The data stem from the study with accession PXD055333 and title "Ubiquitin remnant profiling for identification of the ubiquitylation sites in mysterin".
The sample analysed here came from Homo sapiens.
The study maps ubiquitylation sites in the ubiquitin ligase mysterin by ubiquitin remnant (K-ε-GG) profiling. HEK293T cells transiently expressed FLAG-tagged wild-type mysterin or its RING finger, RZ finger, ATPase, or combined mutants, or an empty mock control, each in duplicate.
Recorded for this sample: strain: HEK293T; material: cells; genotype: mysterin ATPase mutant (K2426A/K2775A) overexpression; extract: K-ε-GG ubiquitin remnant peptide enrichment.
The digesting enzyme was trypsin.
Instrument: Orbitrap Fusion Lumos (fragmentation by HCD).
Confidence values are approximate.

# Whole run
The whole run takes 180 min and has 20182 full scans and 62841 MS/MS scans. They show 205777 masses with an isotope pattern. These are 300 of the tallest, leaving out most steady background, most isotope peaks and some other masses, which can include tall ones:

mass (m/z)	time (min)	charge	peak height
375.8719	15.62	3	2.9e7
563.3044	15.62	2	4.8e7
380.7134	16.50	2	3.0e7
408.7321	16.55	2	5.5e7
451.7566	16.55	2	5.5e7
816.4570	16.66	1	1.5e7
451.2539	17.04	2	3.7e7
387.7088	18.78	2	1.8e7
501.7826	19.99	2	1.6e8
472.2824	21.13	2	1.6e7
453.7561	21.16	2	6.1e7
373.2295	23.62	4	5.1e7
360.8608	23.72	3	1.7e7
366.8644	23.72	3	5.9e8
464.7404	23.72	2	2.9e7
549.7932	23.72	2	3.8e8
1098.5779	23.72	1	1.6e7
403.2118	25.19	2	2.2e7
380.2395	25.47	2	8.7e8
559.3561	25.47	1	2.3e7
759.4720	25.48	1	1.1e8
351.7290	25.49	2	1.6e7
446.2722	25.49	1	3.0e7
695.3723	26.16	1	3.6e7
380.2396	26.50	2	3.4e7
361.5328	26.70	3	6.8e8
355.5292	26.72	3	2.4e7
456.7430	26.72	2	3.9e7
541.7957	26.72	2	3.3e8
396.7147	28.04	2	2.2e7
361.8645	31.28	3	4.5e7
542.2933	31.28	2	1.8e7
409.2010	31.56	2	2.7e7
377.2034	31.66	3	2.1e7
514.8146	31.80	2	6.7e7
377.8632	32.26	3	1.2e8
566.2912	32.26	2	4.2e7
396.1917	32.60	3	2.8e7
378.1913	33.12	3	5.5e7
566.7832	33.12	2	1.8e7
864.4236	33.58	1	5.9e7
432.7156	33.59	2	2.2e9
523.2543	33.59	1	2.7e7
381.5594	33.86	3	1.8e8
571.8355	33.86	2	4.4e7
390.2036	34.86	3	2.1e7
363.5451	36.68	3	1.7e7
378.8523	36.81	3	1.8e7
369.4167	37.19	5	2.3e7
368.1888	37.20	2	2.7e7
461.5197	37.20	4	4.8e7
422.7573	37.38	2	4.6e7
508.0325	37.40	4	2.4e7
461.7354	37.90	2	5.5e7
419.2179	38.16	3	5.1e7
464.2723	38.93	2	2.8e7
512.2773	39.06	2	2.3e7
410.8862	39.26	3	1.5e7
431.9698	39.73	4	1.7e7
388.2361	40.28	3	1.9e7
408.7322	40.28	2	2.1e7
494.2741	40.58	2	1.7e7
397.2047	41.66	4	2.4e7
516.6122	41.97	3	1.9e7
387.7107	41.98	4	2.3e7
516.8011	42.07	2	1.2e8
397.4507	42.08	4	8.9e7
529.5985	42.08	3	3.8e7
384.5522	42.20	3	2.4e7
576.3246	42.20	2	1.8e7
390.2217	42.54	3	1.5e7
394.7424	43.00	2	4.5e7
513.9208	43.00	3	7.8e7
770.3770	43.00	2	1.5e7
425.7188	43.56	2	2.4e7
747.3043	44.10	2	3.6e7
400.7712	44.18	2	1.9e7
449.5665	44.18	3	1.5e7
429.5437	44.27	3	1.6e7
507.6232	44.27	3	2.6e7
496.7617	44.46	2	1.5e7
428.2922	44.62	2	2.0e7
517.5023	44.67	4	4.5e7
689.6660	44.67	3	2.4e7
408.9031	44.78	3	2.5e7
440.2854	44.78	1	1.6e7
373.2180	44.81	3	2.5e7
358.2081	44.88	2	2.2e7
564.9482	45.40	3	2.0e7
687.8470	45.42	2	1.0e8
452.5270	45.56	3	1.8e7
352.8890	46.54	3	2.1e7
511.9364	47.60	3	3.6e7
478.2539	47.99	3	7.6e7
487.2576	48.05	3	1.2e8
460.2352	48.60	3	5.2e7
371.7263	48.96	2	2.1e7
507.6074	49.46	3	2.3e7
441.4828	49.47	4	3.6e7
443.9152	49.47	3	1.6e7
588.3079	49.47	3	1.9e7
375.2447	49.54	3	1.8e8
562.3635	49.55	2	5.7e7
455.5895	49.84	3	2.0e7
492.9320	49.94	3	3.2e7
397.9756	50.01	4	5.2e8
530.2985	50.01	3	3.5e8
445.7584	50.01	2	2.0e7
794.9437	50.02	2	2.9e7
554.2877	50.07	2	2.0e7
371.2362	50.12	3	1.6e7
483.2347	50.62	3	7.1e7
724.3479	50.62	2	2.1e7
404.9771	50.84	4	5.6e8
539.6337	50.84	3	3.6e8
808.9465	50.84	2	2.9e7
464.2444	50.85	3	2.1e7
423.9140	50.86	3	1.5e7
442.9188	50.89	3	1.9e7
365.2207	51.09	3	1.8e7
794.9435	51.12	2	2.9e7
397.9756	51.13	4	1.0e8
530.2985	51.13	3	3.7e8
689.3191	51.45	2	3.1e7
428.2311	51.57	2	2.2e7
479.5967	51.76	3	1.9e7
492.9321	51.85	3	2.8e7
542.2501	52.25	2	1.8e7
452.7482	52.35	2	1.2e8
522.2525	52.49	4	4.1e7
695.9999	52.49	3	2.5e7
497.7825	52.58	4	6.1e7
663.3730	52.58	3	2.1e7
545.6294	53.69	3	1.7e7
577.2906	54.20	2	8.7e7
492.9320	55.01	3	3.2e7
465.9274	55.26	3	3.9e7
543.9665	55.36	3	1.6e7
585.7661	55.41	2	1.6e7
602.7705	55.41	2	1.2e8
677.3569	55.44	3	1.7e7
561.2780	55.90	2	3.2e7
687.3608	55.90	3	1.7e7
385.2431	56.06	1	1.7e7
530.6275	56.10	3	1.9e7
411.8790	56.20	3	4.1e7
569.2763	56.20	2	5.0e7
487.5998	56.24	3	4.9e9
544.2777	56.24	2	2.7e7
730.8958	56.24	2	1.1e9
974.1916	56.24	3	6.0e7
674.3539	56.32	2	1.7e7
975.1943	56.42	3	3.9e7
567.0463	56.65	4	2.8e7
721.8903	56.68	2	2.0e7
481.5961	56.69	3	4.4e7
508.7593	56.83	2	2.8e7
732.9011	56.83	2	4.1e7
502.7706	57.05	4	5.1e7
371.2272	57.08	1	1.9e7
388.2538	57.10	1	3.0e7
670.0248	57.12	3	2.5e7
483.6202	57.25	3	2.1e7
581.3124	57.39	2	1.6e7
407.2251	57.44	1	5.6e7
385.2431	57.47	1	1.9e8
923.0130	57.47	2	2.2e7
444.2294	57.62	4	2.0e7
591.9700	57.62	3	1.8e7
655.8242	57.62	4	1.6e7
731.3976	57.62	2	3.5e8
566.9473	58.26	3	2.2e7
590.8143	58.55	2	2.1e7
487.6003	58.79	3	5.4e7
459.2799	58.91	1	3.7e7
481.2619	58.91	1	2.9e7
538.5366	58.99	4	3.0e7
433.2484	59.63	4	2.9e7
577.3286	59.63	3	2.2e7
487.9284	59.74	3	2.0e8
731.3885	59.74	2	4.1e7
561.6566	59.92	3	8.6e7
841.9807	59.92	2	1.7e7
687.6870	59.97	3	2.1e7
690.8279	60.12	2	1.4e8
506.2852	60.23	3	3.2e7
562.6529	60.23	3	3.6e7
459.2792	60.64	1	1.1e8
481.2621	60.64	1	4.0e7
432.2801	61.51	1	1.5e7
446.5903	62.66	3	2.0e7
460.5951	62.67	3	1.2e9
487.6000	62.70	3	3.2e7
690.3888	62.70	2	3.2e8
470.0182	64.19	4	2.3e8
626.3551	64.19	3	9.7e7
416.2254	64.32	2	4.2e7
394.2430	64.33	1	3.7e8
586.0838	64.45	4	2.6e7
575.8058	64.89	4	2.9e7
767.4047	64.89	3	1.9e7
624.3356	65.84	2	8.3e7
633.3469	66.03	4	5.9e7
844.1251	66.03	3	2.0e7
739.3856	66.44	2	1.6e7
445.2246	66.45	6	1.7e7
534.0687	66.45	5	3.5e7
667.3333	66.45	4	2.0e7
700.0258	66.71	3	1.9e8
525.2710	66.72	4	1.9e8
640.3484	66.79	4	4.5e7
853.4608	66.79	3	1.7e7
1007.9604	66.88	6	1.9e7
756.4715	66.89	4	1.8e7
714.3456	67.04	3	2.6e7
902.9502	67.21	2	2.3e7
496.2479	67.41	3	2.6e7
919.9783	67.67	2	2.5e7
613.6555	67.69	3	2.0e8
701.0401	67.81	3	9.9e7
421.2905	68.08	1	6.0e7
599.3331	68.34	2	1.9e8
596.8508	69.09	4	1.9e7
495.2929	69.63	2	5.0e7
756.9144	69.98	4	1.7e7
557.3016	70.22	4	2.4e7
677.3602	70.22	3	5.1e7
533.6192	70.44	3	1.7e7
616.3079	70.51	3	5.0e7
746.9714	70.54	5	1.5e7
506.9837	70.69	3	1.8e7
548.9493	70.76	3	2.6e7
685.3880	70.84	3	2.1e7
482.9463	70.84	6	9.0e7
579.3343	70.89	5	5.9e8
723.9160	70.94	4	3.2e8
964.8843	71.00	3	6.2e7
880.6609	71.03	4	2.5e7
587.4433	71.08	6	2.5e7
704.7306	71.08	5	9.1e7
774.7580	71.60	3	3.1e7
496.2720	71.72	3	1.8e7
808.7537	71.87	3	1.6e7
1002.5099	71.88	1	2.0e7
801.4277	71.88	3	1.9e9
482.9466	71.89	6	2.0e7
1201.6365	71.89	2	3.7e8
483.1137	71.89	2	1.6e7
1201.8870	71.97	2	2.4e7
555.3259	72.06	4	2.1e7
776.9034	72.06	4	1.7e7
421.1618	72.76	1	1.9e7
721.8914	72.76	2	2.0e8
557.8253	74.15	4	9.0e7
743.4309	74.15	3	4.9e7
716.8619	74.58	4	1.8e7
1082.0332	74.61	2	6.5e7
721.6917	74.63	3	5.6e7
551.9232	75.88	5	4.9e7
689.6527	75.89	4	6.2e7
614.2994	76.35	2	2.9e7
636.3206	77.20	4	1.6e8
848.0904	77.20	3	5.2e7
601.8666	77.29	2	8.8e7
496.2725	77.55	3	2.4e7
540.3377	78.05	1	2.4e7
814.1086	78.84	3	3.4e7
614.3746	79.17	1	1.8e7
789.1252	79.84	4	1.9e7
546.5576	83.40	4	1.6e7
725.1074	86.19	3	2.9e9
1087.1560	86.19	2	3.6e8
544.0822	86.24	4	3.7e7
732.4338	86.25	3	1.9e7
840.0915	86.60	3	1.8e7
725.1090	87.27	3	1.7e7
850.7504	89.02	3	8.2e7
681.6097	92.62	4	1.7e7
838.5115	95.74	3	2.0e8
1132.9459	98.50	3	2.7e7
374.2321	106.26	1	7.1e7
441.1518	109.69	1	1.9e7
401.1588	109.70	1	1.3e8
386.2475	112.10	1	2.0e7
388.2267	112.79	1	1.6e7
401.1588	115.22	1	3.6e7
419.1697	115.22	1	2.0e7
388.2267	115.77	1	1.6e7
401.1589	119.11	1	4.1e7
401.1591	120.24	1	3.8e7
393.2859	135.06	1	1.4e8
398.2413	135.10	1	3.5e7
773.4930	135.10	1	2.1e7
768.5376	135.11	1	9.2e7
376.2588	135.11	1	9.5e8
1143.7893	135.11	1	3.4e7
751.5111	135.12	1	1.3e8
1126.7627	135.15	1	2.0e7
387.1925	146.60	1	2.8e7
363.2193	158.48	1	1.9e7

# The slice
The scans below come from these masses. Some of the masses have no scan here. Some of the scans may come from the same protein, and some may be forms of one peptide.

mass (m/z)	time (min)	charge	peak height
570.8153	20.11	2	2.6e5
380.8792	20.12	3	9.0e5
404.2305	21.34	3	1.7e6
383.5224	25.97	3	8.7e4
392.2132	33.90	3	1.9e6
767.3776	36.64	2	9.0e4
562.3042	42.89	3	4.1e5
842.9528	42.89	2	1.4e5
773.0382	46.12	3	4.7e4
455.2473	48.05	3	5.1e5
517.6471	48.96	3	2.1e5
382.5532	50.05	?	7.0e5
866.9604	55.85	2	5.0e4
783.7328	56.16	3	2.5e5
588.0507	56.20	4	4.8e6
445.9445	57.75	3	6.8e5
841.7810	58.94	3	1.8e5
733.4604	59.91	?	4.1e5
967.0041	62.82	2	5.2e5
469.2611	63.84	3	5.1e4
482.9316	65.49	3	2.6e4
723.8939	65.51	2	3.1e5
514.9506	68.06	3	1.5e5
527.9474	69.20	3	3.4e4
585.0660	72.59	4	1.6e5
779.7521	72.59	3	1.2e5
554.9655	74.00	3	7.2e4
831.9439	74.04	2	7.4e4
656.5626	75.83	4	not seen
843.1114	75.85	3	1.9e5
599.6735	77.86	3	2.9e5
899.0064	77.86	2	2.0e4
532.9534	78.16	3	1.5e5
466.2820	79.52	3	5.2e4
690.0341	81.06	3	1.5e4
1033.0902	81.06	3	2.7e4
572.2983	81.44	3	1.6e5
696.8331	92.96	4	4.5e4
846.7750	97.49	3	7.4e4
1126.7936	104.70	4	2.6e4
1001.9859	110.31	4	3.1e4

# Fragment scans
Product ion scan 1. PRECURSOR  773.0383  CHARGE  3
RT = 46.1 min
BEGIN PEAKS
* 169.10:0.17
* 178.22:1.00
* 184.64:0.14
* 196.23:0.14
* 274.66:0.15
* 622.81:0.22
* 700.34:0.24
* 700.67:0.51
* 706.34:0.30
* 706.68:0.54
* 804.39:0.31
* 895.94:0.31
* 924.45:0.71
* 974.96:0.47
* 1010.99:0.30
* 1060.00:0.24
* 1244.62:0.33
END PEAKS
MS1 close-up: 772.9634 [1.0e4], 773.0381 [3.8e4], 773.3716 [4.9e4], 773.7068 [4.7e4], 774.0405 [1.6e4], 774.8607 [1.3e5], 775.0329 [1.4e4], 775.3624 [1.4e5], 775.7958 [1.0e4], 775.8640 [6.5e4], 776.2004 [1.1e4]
Fragment matches:
| m/z | ion |
|---|---|
| 1244.62 | y10 |
| 622.81 | y10 2+ |
| 895.94 | y15 2+ |
| 924.45 | y16 2+ |
| 974.96 | y17 2+ |
| 706.34 | y19 3+ |
| 706.68 | y19 3+ isotope |
Top hit: EAPATGPSPQHPQK(gg)MDGELGR
Est. probability: 0.60
Source protein: Sharpin (SHARPIN, Q9H0F6), if the peptide is right

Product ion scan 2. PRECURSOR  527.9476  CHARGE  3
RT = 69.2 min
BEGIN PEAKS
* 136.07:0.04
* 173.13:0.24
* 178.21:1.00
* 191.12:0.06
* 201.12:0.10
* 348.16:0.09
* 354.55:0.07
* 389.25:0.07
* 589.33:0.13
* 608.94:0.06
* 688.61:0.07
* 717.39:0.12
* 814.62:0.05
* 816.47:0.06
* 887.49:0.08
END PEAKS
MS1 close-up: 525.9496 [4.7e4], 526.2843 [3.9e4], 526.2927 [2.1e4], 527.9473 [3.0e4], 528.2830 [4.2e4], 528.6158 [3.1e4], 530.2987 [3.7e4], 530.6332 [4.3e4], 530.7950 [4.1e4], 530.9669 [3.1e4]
Fragment matches:
| m/z | ion |
|---|---|
| 389.25 | y2 |
| 589.33 | y4 |
| 717.39 | y5 |
| 816.47 | y6 |
| 887.49 | y7 |
| 201.12 | b2 |
| 173.13 | a2 |
| 348.16 | internal-FAE |
Top hit: SLFAEFAVQAEK(gg)K
Est. probability: 0.95
Source protein: Protein furry homolog-like (FRYL, O94915)

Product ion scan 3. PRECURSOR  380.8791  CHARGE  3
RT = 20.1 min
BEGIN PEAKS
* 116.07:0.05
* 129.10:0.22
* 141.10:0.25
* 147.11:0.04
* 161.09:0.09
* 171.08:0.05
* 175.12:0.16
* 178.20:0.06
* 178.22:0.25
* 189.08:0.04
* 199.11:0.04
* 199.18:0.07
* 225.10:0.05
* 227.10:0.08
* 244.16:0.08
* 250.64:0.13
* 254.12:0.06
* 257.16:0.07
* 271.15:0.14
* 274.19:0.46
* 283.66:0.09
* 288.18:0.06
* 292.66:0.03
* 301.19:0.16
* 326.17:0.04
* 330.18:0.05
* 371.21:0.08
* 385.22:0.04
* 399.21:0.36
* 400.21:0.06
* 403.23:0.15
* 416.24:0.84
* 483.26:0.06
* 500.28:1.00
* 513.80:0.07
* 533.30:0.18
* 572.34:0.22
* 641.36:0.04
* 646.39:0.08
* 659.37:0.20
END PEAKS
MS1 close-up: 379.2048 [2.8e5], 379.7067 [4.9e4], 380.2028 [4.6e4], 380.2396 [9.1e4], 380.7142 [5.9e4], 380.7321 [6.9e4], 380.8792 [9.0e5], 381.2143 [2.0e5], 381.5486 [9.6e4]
Fragment matches:
| m/z | ion |
|---|---|
| 175.12 | y1 |
| 274.19 | y2 |
| 403.23 | y3 |
| 500.28 | y4 |
| 250.64 | y4 2+ |
| 271.15 | b2 |
| 399.21 | b3 |
| 257.16 | y2-NH3 |
| 385.22 | y3-H2O |
| 483.26 | y4-NH3 |
| 254.12 | b2-NH3 |
| 371.21 | a3 |
| 199.11 | internal-PE-CO |
| 227.10 | internal-PE |
| 326.17 | internal-PEV |
Top hit: RNQK(gg)PEVR
Est. probability: 0.99
Source protein: Large ribosomal subunit protein eL24 (RPL24, P83731)

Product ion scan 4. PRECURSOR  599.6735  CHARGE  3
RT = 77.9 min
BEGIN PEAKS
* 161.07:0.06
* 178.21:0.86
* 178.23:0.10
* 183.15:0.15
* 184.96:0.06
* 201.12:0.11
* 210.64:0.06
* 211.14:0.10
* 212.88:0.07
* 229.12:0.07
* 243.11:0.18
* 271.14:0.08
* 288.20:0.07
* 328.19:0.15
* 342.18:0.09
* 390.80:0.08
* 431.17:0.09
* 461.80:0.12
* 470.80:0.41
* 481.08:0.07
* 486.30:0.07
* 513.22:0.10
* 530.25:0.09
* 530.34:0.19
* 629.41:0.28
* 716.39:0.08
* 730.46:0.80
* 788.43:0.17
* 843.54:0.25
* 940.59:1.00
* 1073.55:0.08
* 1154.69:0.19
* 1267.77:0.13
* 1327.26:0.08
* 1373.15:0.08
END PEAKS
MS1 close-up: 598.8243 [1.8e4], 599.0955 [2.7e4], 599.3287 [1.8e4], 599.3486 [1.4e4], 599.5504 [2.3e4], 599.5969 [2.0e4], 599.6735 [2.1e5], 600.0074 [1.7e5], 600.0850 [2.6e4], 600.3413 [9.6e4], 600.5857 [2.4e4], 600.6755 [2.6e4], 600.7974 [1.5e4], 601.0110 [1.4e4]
Fragment matches:
| m/z | ion |
|---|---|
| 288.20 | y2 |
| 530.34 | y3 |
| 629.41 | y4 |
| 730.46 | y5 |
| 843.54 | y6 |
| 940.59 | y7 |
| 470.80 | y7 2+ |
| 1154.69 | y9 |
| 1267.77 | y10 |
| 431.17 | b4 |
| 461.80 | y7-H2O 2+ |
| 513.22 | b5-NH3 |
| 161.07 | a2 |
| 183.15 | internal-PL-CO |
| 201.12 | internal-TV |
| 211.14 | internal-PL |
| 229.12 | internal-LD |
| 243.11 | internal-NQ |
| 328.19 | internal-VLD |
| 342.18 | internal-NQV |
Top hit: GMNQVLDVPLTVK(gg)IR
Est. probability: 0.99
Source protein: tRNA-dihydrouridine(47) synthase [NAD(P)(+)]-like (DUS3L, Q96G46)

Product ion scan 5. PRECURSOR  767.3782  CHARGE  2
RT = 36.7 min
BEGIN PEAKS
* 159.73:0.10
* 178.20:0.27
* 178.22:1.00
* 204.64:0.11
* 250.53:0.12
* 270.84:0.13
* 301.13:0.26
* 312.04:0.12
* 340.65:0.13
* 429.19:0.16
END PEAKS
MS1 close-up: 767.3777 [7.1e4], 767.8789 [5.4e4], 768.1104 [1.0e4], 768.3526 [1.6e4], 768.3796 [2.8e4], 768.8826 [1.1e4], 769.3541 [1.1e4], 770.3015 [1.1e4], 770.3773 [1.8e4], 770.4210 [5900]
Fragment matches:
| m/z | ion |
|---|---|
| 301.13 | b2 |
| 429.19 | b3 |
Top hit: YHQIGSGK(gg)C(cam)EIK
Est. probability: 0.55
Runners-up: YHQIGSGKC(cam)EIK(gg), 0.05
The doubt is over which residue is modified.
Source protein: Heterogeneous nuclear ribonucleoprotein D-like (HNRNPDL, O14979), if the peptide is right

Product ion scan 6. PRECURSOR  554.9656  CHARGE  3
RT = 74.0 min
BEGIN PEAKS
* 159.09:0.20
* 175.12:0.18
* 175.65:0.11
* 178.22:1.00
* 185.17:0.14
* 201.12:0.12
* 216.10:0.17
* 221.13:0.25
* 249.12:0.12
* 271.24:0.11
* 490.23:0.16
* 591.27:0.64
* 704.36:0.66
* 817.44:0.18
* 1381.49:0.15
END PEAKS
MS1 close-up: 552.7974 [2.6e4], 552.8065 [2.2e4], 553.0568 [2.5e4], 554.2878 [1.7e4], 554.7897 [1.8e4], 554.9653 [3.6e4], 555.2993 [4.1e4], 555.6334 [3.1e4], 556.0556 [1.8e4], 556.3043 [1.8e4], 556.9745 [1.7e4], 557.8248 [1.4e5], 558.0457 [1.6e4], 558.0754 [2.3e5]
Fragment matches:
| m/z | ion |
|---|---|
| 175.12 | y1 |
| 490.23 | y4 |
| 591.27 | y5 |
| 704.36 | y6 |
| 817.44 | y7 |
| 216.10 | b2 |
Top hit: QSFLK(gg)QILTEGER
Est. probability: 0.99
Source protein: Man(5)GlcNAc(2)-PP-dolichol translocation protein RFT1 (RFT1, Q96AA3)

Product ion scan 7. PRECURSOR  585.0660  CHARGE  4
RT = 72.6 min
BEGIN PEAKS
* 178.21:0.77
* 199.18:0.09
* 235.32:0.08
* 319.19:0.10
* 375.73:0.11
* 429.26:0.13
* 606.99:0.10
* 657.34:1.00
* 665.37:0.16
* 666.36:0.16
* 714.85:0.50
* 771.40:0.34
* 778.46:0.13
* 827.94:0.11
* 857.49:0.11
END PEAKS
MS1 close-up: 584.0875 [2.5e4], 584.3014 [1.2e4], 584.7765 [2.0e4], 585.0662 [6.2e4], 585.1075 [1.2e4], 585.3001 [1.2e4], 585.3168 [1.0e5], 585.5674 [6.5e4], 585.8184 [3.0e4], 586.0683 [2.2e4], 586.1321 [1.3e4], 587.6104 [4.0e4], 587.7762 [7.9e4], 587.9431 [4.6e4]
Fragment matches:
| m/z | ion |
|---|---|
| 429.26 | y7 2+ |
| 657.34 | y11 2+ |
| 714.85 | y12 2+ |
| 771.40 | y13 2+ |
| 827.94 | y14 2+ |
| 666.36 | b5-NH3 |
| 778.46 | b6-H2O |
Top hit: QAK(gg)QLLIDPEDDVRDNILK
Est. probability: 0.90
Source protein: Cadherin-2 (CDH2, P19022)

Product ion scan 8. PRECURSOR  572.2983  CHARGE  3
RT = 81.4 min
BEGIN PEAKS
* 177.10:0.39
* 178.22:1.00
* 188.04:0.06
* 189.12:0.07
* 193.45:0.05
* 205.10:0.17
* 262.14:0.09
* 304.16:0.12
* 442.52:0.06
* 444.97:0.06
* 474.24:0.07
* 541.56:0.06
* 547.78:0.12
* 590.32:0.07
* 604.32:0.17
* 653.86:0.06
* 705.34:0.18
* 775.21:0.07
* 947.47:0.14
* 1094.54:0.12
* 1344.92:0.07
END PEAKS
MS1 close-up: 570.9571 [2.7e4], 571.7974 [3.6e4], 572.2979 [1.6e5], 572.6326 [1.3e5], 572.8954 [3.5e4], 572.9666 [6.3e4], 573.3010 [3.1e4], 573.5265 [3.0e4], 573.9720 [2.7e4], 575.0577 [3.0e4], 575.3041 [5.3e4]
Fragment matches:
| m/z | ion |
|---|---|
| 262.14 | y2 |
| 590.32 | y6 |
| 705.34 | y7 |
| 947.47 | y8 |
| 474.24 | y8 2+ |
| 1094.54 | y9 |
| 547.78 | y9 2+ |
| 604.32 | y10 2+ |
| 653.86 | y11 2+ |
| 205.10 | b2 |
| 177.10 | a2 |
| 304.16 | internal-GFV |
Top hit: GFGFVLFK(gg)DAASVDK
Est. probability: 0.99
Source protein: Heterogeneous nuclear ribonucleoprotein D-like (HNRNPDL, O14979)

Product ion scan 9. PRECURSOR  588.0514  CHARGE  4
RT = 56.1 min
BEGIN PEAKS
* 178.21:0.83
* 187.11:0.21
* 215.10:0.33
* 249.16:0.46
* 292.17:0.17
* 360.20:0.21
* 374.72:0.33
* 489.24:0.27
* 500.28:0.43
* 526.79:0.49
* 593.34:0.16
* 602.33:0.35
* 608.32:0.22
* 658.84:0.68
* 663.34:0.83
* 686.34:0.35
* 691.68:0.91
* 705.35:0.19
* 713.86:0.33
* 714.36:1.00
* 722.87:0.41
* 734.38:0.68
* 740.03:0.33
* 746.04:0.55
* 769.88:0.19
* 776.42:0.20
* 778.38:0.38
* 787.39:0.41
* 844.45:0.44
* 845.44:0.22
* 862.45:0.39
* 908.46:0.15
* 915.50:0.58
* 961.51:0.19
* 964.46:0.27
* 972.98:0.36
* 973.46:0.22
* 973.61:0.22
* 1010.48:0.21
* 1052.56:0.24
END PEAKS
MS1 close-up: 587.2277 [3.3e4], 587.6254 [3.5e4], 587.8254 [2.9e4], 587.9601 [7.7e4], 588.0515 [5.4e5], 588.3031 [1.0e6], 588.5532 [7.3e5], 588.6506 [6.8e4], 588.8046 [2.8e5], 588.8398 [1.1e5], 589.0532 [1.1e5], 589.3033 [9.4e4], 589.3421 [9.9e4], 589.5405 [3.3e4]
Fragment matches:
| m/z | ion |
|---|---|
| 360.20 | y3 |
| 489.24 | y4 |
| 602.33 | y5 |
| 915.50 | y7 |
| 1052.56 | y8 |
| 526.79 | y8 2+ |
| 608.32 | y9 2+ |
| 658.84 | y10 2+ |
| 722.87 | y11 2+ |
| 787.39 | y12 2+ |
| 908.46 | y14 2+ |
| 972.98 | y15 2+ |
| 691.68 | y16 3+ |
| 746.04 | y17 3+ |
| 663.34 | b5 |
| 776.42 | b6 |
| 713.86 | y11-H2O 2+ |
| 714.36 | y11-NH3 2+ |
| 778.38 | y12-H2O 2+ |
| 964.46 | y15-NH3 2+ |
| 249.16 | a2 |
| 292.17 | internal-YK |
Top hit: LYKEELEQTYHAK(gg)LENAR
Est. probability: 0.99
Source protein: Lamin-B1 (LMNB1, P20700)

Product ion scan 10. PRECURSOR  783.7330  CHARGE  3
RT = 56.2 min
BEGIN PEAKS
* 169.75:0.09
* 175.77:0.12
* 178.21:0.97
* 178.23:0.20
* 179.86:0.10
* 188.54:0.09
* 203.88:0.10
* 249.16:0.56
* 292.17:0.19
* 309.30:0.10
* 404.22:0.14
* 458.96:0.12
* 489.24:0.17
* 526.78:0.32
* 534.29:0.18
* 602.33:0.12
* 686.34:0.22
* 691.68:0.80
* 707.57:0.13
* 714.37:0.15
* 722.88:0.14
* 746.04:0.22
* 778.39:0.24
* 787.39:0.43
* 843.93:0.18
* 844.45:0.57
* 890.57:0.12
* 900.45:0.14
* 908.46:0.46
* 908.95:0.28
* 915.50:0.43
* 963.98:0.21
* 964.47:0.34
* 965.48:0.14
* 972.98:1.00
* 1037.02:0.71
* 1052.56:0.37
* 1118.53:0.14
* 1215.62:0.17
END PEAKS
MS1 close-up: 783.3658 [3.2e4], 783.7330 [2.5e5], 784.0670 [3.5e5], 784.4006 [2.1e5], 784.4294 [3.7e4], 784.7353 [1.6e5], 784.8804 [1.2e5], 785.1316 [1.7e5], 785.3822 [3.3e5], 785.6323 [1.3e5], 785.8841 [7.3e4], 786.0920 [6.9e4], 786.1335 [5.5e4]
The same neutral mass as scan 9, at another charge and at about the same time. The peaks in common include scan 9's y8, y8 2+, y11 2+, y12 2+, y14 2+, y15 2+, y16 3+ and y17 3+.
Fragment matches:
| m/z | ion |
|---|---|
| 489.24 | y4 |
| 602.33 | y5 |
| 844.45 | y6 |
| 915.50 | y7 |
| 1052.56 | y8 |
| 526.78 | y8 2+ |
| 1215.62 | y9 |
| 722.88 | y11 2+ |
| 787.39 | y12 2+ |
| 843.93 | y13 2+ |
| 908.46 | y14 2+ |
| 972.98 | y15 2+ |
| 1037.02 | y16 2+ |
| 691.68 | y16 3+ |
| 746.04 | y17 3+ |
| 534.29 | b4 |
| 714.37 | y11-NH3 2+ |
| 778.39 | y12-H2O 2+ |
| 963.98 | y15-H2O 2+ |
| 964.47 | y15-NH3 2+ |
| 249.16 | a2 |
| 292.17 | internal-YK |
Top hit: LYKEELEQTYHAK(gg)LENAR
Est. probability: 0.99
Source protein: Lamin-B1 (LMNB1, P20700)

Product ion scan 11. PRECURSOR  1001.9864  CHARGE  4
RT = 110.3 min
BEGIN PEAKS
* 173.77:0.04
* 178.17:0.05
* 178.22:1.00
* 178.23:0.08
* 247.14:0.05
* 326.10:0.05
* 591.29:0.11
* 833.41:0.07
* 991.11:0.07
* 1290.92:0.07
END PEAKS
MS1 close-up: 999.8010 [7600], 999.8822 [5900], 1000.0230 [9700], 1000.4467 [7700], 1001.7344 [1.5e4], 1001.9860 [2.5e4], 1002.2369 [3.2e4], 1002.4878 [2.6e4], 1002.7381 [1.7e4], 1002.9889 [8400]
Fragment matches:
| m/z | ion |
|---|---|
| 591.29 | y5 |
| 833.41 | y7 |
| 247.14 | b2 |
Top hit: VFVGGLSPDTSEEQIK(gg)EYFGAFGEIENIELPMDTK picked at isotope +1
Est. probability: 0.60
Source protein: Heterogeneous nuclear ribonucleoprotein D-like (HNRNPDL, O14979), if the peptide is right

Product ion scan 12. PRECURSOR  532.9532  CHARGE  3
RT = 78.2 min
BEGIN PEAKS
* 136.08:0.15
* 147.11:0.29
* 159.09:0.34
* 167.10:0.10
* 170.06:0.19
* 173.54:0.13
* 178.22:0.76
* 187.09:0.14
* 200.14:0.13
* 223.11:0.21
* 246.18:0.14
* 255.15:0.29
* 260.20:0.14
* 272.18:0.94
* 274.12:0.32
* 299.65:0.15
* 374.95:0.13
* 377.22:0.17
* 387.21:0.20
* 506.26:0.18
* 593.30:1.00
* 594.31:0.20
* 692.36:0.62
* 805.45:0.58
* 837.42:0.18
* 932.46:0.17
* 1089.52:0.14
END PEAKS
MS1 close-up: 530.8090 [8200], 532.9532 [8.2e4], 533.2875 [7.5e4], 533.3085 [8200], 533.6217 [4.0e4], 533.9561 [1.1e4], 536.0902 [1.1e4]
Fragment matches:
| m/z | ion |
|---|---|
| 147.11 | y1 |
| 246.18 | y2 |
| 377.22 | y3 |
| 506.26 | y4 |
| 593.30 | y5 |
| 692.36 | y6 |
| 805.45 | y7 |
| 387.21 | b3 |
| 272.18 | a2 |
| 136.08 | imm(Y) |
| 159.09 | imm(W) |
Top hit: WISYK(gg)LVSEMVK
Est. probability: 0.98
Source protein: Serine/threonine-protein phosphatase 4 regulatory subunit 1 (PPP4R1, Q8TF05)

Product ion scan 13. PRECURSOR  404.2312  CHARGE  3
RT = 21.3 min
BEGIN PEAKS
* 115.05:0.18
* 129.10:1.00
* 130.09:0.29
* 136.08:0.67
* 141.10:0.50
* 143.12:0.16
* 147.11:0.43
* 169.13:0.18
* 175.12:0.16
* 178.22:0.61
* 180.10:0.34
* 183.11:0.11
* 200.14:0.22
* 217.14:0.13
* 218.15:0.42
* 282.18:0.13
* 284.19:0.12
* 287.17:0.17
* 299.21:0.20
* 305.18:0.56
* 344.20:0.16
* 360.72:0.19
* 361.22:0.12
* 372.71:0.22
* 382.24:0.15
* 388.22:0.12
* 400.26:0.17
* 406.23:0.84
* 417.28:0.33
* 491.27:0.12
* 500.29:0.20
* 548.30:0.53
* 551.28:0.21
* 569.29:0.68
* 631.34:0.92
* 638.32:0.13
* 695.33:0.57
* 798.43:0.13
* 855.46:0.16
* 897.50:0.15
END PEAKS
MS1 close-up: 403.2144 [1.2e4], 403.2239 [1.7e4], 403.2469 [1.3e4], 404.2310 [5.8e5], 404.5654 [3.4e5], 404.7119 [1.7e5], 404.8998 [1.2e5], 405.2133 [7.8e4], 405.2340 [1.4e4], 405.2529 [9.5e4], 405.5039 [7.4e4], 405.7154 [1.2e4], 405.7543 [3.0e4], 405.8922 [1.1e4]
Fragment matches: no assignments
Top hit: unidentified

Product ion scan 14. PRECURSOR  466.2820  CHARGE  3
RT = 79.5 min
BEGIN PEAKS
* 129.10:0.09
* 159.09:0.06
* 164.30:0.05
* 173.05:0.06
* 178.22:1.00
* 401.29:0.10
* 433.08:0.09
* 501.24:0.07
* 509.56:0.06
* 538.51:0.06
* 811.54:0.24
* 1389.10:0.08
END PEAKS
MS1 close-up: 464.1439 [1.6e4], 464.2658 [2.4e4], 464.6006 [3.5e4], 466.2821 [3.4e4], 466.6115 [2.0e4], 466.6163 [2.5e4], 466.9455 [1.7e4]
Fragment matches:
| m/z | ion |
|---|---|
| 401.29 | y3 |
| 811.54 | y7 |
| 173.05 | b2 |
| 159.09 | imm(W) |
Top hit: DGVWKPTLVILR
Est. probability: 0.90
Source protein: Actin-related protein 2/3 complex subunit 1A (ARPC1A, Q92747)

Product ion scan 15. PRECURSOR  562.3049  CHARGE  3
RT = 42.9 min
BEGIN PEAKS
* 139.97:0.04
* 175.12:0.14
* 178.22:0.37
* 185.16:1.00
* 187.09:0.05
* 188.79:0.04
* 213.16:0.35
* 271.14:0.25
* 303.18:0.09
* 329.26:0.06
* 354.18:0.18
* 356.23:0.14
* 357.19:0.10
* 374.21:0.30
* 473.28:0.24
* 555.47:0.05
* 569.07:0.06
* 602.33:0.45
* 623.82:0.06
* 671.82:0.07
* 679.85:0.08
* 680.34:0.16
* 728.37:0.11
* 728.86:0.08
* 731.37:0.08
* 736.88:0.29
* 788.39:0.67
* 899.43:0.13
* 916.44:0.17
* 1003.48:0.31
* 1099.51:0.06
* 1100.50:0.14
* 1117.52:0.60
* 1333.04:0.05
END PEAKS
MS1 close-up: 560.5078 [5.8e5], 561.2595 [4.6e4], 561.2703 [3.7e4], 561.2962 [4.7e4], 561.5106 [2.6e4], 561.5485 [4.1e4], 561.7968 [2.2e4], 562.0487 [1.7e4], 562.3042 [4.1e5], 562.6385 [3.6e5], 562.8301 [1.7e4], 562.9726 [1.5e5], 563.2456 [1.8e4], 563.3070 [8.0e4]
Fragment matches:
| m/z | ion |
|---|---|
| 175.12 | y1 |
| 303.18 | y2 |
| 374.21 | y3 |
| 473.28 | y4 |
| 602.33 | y5 |
| 731.37 | y6 |
| 788.39 | y7 |
| 916.44 | y8 |
| 1003.48 | y9 |
| 1117.52 | y10 |
| 680.34 | y11 2+ |
| 736.88 | y12 2+ |
| 213.16 | b2 |
| 357.19 | y3-NH3 |
| 899.43 | y8-NH3 |
| 1099.51 | y10-H2O |
| 1100.50 | y10-NH3 |
| 671.82 | y11-NH3 2+ |
| 185.16 | a2 |
| 356.23 | internal-LK(gg) |
Top hit: VILK(gg)NSQGEEVAQR
Est. probability: 0.99
Source protein: Lamin-B1 (LMNB1, P20700)

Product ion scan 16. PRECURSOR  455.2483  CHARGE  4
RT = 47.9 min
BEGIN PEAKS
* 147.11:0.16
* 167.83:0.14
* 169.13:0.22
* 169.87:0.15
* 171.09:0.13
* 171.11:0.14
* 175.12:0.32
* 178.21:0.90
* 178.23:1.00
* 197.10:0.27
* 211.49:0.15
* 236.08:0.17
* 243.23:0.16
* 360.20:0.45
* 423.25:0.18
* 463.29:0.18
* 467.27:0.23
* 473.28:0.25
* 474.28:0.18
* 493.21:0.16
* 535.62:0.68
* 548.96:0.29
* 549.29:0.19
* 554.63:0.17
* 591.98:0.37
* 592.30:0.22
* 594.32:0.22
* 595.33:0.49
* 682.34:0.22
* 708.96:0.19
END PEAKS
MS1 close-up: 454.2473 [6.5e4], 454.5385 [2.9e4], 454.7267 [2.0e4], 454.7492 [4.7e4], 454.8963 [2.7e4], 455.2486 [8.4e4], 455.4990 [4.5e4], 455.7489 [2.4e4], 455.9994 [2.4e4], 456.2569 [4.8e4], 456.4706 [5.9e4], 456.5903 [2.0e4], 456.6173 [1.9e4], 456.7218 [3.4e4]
Fragment matches: no assignments
Top hit: unidentified

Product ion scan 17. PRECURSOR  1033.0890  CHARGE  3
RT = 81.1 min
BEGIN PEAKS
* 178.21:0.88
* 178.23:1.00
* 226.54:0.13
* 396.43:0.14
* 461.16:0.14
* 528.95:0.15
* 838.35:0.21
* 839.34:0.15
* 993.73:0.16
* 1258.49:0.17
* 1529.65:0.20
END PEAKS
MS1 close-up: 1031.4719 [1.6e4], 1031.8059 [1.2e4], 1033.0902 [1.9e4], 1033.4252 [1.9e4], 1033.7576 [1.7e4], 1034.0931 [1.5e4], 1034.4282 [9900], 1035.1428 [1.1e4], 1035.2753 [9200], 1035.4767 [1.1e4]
Fragment matches:
| m/z | ion |
|---|---|
| 838.35 | y7 |
| 1529.65 | y12 |
| 1258.49 | b10 |
Top hit: PNQGEDC(cam)YFFFYSTC(cam)TK(gg)GDSC(cam)PFR
Est. probability: 0.60
Source protein: Zinc finger CCCH domain-containing protein 11A (ZC3H11A, O75152) (or a close relative), if the peptide is right

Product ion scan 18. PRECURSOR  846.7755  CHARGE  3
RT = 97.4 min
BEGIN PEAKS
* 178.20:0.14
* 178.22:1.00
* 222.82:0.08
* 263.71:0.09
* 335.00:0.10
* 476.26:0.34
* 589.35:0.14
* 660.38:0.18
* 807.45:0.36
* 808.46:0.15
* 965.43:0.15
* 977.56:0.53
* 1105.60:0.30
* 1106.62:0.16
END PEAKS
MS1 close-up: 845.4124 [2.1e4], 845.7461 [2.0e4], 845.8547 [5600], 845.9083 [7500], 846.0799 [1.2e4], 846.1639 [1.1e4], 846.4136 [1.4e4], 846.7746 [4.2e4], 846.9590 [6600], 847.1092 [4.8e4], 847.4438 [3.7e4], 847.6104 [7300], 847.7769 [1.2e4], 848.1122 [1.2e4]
Fragment matches:
| m/z | ion |
|---|---|
| 476.26 | y4 |
| 589.35 | y5 |
| 660.38 | y6 |
| 807.45 | y7 |
| 977.56 | y9 |
| 1105.60 | y10 |
| 965.43 | b8 |
Top hit: GSQEGTK(gg)YIQNLQGLFALPFGR
Est. probability: 0.90
Source protein: E3 ubiquitin-protein ligase TRIP12 (TRIP12, Q14669)

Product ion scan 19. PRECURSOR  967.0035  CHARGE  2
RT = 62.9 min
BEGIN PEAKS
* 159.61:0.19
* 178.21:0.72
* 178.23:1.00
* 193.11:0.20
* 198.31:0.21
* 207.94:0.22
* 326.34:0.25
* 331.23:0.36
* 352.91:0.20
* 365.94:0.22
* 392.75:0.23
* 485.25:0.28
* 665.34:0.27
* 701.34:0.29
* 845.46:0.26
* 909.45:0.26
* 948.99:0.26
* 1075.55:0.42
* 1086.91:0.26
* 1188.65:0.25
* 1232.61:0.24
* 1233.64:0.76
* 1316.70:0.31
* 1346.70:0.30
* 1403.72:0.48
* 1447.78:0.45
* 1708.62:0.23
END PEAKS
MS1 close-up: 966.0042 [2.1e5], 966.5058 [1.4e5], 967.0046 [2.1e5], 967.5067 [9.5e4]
Fragment matches:
| m/z | ion |
|---|---|
| 1075.55 | y8 |
| 1188.65 | y9 |
| 1316.70 | y10 |
| 1403.72 | y11 |
Top hit: IESLSSQLSNLQK(gg)ESR
Est. probability: 0.90
Source protein: Lamin-B1 (LMNB1, P20700)

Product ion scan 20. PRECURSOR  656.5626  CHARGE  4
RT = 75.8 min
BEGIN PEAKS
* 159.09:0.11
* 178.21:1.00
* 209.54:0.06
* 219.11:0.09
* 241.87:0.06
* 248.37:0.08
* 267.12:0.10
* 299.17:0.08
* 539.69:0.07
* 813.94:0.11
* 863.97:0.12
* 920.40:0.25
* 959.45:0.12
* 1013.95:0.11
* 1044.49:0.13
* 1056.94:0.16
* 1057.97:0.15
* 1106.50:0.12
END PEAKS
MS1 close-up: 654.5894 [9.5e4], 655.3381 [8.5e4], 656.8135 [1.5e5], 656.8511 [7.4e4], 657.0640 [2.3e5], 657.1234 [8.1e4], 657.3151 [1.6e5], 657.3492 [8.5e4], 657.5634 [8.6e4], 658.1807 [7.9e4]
Fragment matches: no assignments
Top hit: not identified

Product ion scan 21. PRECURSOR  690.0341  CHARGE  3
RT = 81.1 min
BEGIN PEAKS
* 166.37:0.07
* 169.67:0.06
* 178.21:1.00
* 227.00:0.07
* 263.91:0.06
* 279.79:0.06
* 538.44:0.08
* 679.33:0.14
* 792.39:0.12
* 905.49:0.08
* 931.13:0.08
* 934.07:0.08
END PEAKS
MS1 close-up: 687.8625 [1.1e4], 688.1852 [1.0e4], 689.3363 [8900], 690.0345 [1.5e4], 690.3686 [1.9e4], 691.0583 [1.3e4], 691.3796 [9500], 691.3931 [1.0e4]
Fragment matches:
| m/z | ion |
|---|---|
| 679.33 | y6 |
| 792.39 | y7 |
| 905.49 | y8 |
Top hit: EK(gg)VPANPEALLLMASSQR
Est. probability: 0.60
Source protein: Rho GTPase-activating protein 22 (ARHGAP22, Q7Z5H3), if the peptide is right

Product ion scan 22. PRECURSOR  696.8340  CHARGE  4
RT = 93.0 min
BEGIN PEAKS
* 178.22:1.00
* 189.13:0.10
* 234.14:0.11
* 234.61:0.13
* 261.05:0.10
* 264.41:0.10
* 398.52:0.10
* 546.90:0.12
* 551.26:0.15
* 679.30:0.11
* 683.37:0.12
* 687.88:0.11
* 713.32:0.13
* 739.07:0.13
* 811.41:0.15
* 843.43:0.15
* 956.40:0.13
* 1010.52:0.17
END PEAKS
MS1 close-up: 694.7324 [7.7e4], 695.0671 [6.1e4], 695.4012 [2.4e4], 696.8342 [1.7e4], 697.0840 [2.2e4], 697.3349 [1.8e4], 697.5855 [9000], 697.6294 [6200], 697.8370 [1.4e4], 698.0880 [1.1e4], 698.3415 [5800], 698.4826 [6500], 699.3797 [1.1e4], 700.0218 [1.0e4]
Fragment matches:
| m/z | ion |
|---|---|
| 234.14 | y2 |
| 551.26 | y5 |
| 811.41 | y7 |
| 1010.52 | y9 |
| 683.37 | y11 2+ |
| 713.32 | b6 |
| 956.40 | b8 |
Top hit: VDFHDVQDYADNIK(gg)AQLFETSSK
Est. probability: 0.90
Source protein: Ras-related protein Rab-24 (RAB24, Q969Q5)

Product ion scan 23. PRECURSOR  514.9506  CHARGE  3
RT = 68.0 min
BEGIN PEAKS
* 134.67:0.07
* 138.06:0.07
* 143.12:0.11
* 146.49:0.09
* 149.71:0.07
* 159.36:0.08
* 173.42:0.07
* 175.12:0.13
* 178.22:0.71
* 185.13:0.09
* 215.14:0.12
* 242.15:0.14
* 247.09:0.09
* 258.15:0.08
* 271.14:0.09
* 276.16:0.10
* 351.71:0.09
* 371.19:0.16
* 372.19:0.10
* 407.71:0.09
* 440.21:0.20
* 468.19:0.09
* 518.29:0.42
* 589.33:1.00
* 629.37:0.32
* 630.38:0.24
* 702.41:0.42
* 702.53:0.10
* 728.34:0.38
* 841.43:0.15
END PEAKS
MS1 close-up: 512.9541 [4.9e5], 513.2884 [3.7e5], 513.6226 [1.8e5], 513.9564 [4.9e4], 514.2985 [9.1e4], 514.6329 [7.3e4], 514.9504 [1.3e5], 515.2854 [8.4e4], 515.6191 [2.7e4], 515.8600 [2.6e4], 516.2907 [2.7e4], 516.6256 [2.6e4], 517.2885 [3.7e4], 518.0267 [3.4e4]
Fragment matches:
| m/z | ion |
|---|---|
| 276.16 | y2 |
| 518.29 | y3 |
| 589.33 | y4 |
| 702.41 | y5 |
| 351.71 | y5 2+ |
| 242.15 | b2 |
| 371.19 | b3 |
| 728.34 | b6 |
| 841.43 | b7 |
| 258.15 | y2-H2O |
| 185.13 | internal-LA |
| 372.19 | internal-K(gg)E |
Top hit: IQELEDLLAK(gg)EK
Est. probability: 0.95
Source protein: Lamin-B1 (LMNB1, P20700)

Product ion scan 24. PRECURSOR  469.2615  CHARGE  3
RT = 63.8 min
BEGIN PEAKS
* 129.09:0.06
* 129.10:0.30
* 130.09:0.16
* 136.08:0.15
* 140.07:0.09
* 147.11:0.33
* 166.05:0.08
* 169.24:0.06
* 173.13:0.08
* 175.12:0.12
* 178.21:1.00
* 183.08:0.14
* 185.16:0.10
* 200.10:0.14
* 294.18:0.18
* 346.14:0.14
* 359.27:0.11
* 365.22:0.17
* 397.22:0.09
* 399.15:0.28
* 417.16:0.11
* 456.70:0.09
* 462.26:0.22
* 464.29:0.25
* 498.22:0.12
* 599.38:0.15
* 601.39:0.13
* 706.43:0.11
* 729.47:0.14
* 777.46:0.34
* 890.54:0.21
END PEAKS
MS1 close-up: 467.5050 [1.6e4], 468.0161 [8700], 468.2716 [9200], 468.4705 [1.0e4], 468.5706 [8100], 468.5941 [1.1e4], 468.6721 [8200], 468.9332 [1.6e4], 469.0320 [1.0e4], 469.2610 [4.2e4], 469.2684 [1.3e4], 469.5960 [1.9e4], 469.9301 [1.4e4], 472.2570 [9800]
Fragment matches:
| m/z | ion |
|---|---|
| 147.11 | y1 |
| 294.18 | y2 |
| 365.22 | y3 |
| 464.29 | y4 |
| 706.43 | y5 |
| 777.46 | y6 |
| 890.54 | y7 |
| 417.16 | b4 |
| 129.10 | y1-H2O |
| 130.09 | y1-NH3 |
| 399.15 | b4-H2O |
| 498.22 | b5-H2O |
Top hit: ETADVIAK(gg)VAFK
Est. probability: 0.99
Source protein: Trafficking protein particle complex subunit 3 (TRAPPC3, O43617)

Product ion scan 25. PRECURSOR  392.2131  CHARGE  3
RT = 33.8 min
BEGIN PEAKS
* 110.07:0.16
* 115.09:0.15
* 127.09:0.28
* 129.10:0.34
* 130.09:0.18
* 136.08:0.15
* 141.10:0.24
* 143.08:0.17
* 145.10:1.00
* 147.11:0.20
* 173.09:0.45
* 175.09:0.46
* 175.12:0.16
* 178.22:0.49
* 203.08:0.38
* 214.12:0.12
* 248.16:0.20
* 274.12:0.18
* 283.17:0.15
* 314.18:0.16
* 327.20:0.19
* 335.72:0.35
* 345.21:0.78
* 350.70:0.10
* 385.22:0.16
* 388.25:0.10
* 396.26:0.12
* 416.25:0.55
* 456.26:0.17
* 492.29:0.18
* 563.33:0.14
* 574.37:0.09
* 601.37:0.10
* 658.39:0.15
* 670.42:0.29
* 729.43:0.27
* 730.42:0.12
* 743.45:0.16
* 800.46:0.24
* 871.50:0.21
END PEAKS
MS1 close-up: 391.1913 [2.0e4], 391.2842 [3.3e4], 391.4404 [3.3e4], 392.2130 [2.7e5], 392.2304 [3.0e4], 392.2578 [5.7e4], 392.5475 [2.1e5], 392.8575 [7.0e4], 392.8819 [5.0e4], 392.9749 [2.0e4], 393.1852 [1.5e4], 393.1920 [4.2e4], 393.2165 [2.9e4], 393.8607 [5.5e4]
Fragment matches:
| m/z | ion |
|---|---|
| 147.11 | y1 |
| 248.16 | y2 |
| 345.21 | y3 |
| 416.25 | y4 |
| 658.39 | y5 |
| 729.43 | y6 |
| 800.46 | y7 |
| 871.50 | y8 |
| 173.09 | b2 |
| 129.10 | y1-H2O |
| 130.09 | y1-NH3 |
| 327.20 | y3-H2O |
| 145.10 | a2 |
| 115.09 | internal-AA-CO |
| 143.08 | internal-AA |
| 175.09 | internal-AM-CO |
| 203.08 | internal-AM |
| 214.12 | internal-AAA |
| 274.12 | internal-AMA |
| 314.18 | internal-AK(gg) |
| 385.22 | internal-AAK(gg) |
| 456.26 | internal-AAAK(gg) |
Top hit: TAMAAAK(gg)APTK
Est. probability: 0.99
Source protein: Large ribosomal subunit protein eL24 (RPL24, P83731)

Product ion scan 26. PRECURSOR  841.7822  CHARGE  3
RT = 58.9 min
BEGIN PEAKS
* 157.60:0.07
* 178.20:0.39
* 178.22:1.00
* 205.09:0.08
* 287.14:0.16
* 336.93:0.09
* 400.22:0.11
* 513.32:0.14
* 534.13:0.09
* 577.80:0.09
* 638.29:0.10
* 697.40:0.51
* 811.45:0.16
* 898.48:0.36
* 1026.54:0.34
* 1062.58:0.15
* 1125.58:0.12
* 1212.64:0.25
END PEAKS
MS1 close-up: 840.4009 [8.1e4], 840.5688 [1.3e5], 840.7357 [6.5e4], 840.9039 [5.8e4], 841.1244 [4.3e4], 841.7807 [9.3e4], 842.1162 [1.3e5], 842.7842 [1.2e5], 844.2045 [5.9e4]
Fragment matches:
| m/z | ion |
|---|---|
| 513.32 | y4 |
| 697.40 | y6 |
| 811.45 | y7 |
| 898.48 | y8 |
| 1026.54 | y9 |
| 1212.64 | y11 |
| 287.14 | b3 |
| 400.22 | b4 |
Top hit: ASQLSVQQNK(gg)LSVQSNPSPQLR
Est. probability: 0.90
Source protein: Zinc finger CCCH domain-containing protein 11A (ZC3H11A, O75152) (or a close relative)

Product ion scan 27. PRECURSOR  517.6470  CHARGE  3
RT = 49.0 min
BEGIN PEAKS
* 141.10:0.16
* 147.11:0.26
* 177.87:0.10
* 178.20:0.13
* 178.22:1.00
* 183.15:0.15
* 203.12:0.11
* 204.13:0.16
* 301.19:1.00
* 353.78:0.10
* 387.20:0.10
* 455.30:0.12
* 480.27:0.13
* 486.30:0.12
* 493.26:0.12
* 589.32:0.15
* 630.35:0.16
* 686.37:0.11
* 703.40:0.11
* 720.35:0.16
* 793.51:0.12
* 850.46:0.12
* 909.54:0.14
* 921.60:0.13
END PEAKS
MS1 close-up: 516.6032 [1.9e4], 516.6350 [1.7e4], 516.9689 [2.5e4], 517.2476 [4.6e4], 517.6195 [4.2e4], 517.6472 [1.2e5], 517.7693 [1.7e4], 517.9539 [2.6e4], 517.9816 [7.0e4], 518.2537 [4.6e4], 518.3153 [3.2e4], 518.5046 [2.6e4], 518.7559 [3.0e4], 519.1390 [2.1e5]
Fragment matches:
| m/z | ion |
|---|---|
| 147.11 | y1 |
| 204.13 | y2 |
| 301.19 | y3 |
| 630.35 | y6 |
| 455.30 | b3 |
| 921.60 | b7 |
Top hit: K(gg)VLKPIQLTDPGK
Est. probability: 0.80
Runners-up: KVLK(gg)PIQLTDPGK, 0.10
The doubt is over which residue is modified.
Source protein: RNA 3'-terminal phosphate cyclase-like protein (RCL1, Q9Y2P8)

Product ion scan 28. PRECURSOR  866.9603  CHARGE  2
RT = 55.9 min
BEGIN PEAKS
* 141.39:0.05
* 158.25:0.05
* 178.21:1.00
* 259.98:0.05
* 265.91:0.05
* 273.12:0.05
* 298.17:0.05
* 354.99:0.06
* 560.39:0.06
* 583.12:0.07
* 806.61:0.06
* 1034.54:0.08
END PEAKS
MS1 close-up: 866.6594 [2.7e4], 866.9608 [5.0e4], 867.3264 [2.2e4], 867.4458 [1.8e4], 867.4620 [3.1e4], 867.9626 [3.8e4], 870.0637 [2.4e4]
Fragment matches:
| m/z | ion |
|---|---|
| 1034.54 | y8 |
| 273.12 | b3 |
Top hit: GSQALK(gg)FFNTHQLK
Est. probability: 0.60
Source protein: E3 ubiquitin-protein ligase TRIP12 (TRIP12, Q14669), if the peptide is right

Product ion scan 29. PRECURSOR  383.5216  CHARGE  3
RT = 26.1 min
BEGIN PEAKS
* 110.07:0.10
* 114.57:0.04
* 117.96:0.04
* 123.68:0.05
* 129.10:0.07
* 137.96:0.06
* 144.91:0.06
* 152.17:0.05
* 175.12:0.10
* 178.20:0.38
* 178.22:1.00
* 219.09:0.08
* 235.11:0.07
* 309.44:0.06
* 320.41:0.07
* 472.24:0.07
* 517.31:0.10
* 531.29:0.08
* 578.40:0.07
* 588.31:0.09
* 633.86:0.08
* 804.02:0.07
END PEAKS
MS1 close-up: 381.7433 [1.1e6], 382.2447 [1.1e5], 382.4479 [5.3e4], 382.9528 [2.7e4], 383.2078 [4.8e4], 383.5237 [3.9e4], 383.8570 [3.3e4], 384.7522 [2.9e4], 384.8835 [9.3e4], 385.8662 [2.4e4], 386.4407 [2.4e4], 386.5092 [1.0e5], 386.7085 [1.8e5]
Fragment matches: no assignments
Top hit: none found

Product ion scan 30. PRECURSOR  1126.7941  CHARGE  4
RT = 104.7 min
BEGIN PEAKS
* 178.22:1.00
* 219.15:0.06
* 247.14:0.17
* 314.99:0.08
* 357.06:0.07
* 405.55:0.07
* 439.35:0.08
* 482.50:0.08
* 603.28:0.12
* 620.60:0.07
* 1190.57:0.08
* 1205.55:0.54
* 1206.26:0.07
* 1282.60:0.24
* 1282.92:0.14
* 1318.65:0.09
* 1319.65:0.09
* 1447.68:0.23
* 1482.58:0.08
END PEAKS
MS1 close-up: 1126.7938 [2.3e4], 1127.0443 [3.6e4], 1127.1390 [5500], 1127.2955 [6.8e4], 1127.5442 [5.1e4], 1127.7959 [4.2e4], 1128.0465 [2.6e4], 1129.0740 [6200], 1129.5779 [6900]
Fragment matches:
| m/z | ion |
|---|---|
| 1205.55 | y9 |
| 603.28 | y9 2+ |
| 1447.68 | y11 |
| 247.14 | b2 |
| 219.15 | a2 |
Top hit: VFVGGLSPDTSEEQIKEYFGAFGEIENIELPMDTK(gg)TNER
Est. probability: 0.60
Source protein: Heterogeneous nuclear ribonucleoprotein D-like (HNRNPDL, O14979), if the peptide is right

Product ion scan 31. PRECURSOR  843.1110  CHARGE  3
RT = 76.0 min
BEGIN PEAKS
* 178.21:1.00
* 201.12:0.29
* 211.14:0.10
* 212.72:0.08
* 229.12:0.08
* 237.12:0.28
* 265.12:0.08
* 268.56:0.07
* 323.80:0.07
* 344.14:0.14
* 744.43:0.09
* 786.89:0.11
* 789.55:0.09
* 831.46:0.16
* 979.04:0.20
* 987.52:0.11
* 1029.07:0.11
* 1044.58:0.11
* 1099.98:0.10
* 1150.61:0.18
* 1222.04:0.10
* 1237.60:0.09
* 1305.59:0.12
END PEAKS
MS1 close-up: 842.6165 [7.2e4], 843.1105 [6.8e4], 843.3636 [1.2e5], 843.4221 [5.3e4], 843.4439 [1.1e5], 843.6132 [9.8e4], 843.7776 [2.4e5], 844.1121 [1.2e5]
Fragment matches:
| m/z | ion |
|---|---|
| 744.43 | y6 |
| 831.46 | y7 |
| 1044.58 | y9 |
| 229.12 | b2 |
| 344.14 | b3 |
| 1237.60 | b11 |
| 201.12 | a2 |
Top hit: DLDEVLQTHSVFVNVSK(gg)GQVAK
Est. probability: 0.90
Source protein: Ribosome maturation protein SBDS (SBDS, Q9Y3A5)

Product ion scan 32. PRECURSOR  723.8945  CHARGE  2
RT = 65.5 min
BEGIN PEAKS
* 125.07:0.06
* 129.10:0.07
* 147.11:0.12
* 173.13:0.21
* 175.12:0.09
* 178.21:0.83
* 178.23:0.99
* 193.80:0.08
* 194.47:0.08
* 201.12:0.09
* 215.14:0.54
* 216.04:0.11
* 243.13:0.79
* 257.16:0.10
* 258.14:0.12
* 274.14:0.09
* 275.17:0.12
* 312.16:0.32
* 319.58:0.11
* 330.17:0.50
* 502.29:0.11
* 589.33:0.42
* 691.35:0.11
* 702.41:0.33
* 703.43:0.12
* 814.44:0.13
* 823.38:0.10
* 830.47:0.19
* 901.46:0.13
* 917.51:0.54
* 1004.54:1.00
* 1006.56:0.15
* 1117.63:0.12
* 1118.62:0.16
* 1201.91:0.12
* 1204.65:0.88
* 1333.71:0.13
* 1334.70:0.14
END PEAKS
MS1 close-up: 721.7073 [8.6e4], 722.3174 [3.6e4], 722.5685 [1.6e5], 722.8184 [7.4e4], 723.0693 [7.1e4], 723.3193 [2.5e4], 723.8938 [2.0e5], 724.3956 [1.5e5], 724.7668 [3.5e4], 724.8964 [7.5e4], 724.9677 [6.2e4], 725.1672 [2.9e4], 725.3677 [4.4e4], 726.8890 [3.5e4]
Relative to scan 19, this peptide measures about 486.22 Da lighter. Shifted by that mass: that scan's y8 to 589.33 (y5 here), y10 to 830.47 (y7 here), y11 to 917.51 (y8 here).
Fragment matches:
| m/z | ion |
|---|---|
| 147.11 | y1 |
| 275.17 | y2 |
| 502.29 | y4 |
| 589.33 | y5 |
| 702.41 | y6 |
| 830.47 | y7 |
| 917.51 | y8 |
| 1004.54 | y9 |
| 1117.63 | y10 |
| 1204.65 | y11 |
| 1333.71 | y12 |
| 243.13 | b2 |
| 330.17 | b3 |
| 129.10 | y1-H2O |
| 257.16 | y2-H2O |
| 258.14 | y2-NH3 |
| 312.16 | b3-H2O |
| 215.14 | a2 |
| 173.13 | internal-SL-CO |
| 201.12 | internal-SL |
| 1334.70 | y12 isotope |
Top hit: IESLSSQLSNLQK
Est. probability: 0.99
Source protein: Lamin-B1 (LMNB1, P20700)

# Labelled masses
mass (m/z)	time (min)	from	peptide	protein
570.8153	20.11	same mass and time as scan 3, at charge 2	RNQK(gg)PEVR	RPL24
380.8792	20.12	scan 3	RNQK(gg)PEVR	RPL24
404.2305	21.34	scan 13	unassigned	-
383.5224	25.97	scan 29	unassigned	-
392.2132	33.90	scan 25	TAMAAAK(gg)APTK	RPL24
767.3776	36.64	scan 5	YHQIGSGK(gg)C(cam)EIK (uncertain)	HNRNPDL, if the peptide is right
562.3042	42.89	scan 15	VILK(gg)NSQGEEVAQR	LMNB1
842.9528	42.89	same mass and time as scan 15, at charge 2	VILK(gg)NSQGEEVAQR	LMNB1
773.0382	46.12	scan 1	EAPATGPSPQHPQK(gg)MDGELGR (uncertain)	SHARPIN, if the peptide is right
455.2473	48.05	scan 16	unassigned	-
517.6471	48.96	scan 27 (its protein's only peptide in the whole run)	K(gg)VLKPIQLTDPGK (site uncertain)	RCL1 (rests on one peptide)
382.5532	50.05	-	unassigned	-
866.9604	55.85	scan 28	GSQALK(gg)FFNTHQLK (uncertain)	TRIP12, if the peptide is right
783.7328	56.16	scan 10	LYKEELEQTYHAK(gg)LENAR	LMNB1
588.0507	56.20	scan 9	LYKEELEQTYHAK(gg)LENAR	LMNB1
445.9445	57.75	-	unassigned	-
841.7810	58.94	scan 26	ASQLSVQQNK(gg)LSVQSNPSPQLR	ZC3H11A (or a close relative)
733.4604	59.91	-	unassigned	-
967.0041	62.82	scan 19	IESLSSQLSNLQK(gg)ESR	LMNB1
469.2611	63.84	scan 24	ETADVIAK(gg)VAFK	TRAPPC3
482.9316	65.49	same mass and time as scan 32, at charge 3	IESLSSQLSNLQK	LMNB1
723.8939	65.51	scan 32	IESLSSQLSNLQK	LMNB1
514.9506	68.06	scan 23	IQELEDLLAK(gg)EK	LMNB1
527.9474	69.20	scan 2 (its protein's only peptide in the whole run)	SLFAEFAVQAEK(gg)K	FRYL (rests on one peptide)
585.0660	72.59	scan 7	QAK(gg)QLLIDPEDDVRDNILK	CDH2
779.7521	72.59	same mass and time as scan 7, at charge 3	QAK(gg)QLLIDPEDDVRDNILK	CDH2
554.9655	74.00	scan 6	QSFLK(gg)QILTEGER	RFT1
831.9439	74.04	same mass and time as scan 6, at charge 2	QSFLK(gg)QILTEGER	RFT1
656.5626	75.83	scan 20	unassigned	-
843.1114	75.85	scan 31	DLDEVLQTHSVFVNVSK(gg)GQVAK	SBDS
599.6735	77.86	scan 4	GMNQVLDVPLTVK(gg)IR	DUS3L
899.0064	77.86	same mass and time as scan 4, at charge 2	GMNQVLDVPLTVK(gg)IR	DUS3L
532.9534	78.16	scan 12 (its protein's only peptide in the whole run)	WISYK(gg)LVSEMVK	PPP4R1 (rests on one peptide)
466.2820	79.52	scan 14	DGVWKPTLVILR	ARPC1A
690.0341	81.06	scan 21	EK(gg)VPANPEALLLMASSQR (uncertain)	ARHGAP22, if the peptide is right
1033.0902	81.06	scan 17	PNQGEDC(cam)YFFFYSTC(cam)TK(gg)GDSC(cam)PFR (uncertain)	ZC3H11A (or a close relative), if the peptide is right
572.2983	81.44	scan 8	GFGFVLFK(gg)DAASVDK	HNRNPDL
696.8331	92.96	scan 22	VDFHDVQDYADNIK(gg)AQLFETSSK	RAB24
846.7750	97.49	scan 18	GSQEGTK(gg)YIQNLQGLFALPFGR	TRIP12
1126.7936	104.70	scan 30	VFVGGLSPDTSEEQIKEYFGAFGEIENIELPMDTK(gg)TNER (uncertain)	HNRNPDL, if the peptide is right
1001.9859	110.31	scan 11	VFVGGLSPDTSEEQIK(gg)EYFGAFGEIENIELPMDTK picked at isotope +1 (uncertain)	HNRNPDL, if the peptide is right

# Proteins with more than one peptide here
- Scans 3 and 25: 2 peptides of Large ribosomal subunit protein eL24 (RPL24, P83731). These scans cover residues 94-101 and 125-135 of its 157 residues.
- Scans 9, 10, 15, 19, 23 and 32: 5 peptides of Lamin-B1 (LMNB1, P20700). These scans cover residues 259-276, 300-315, 321-332 and 529-542 of its 586 residues.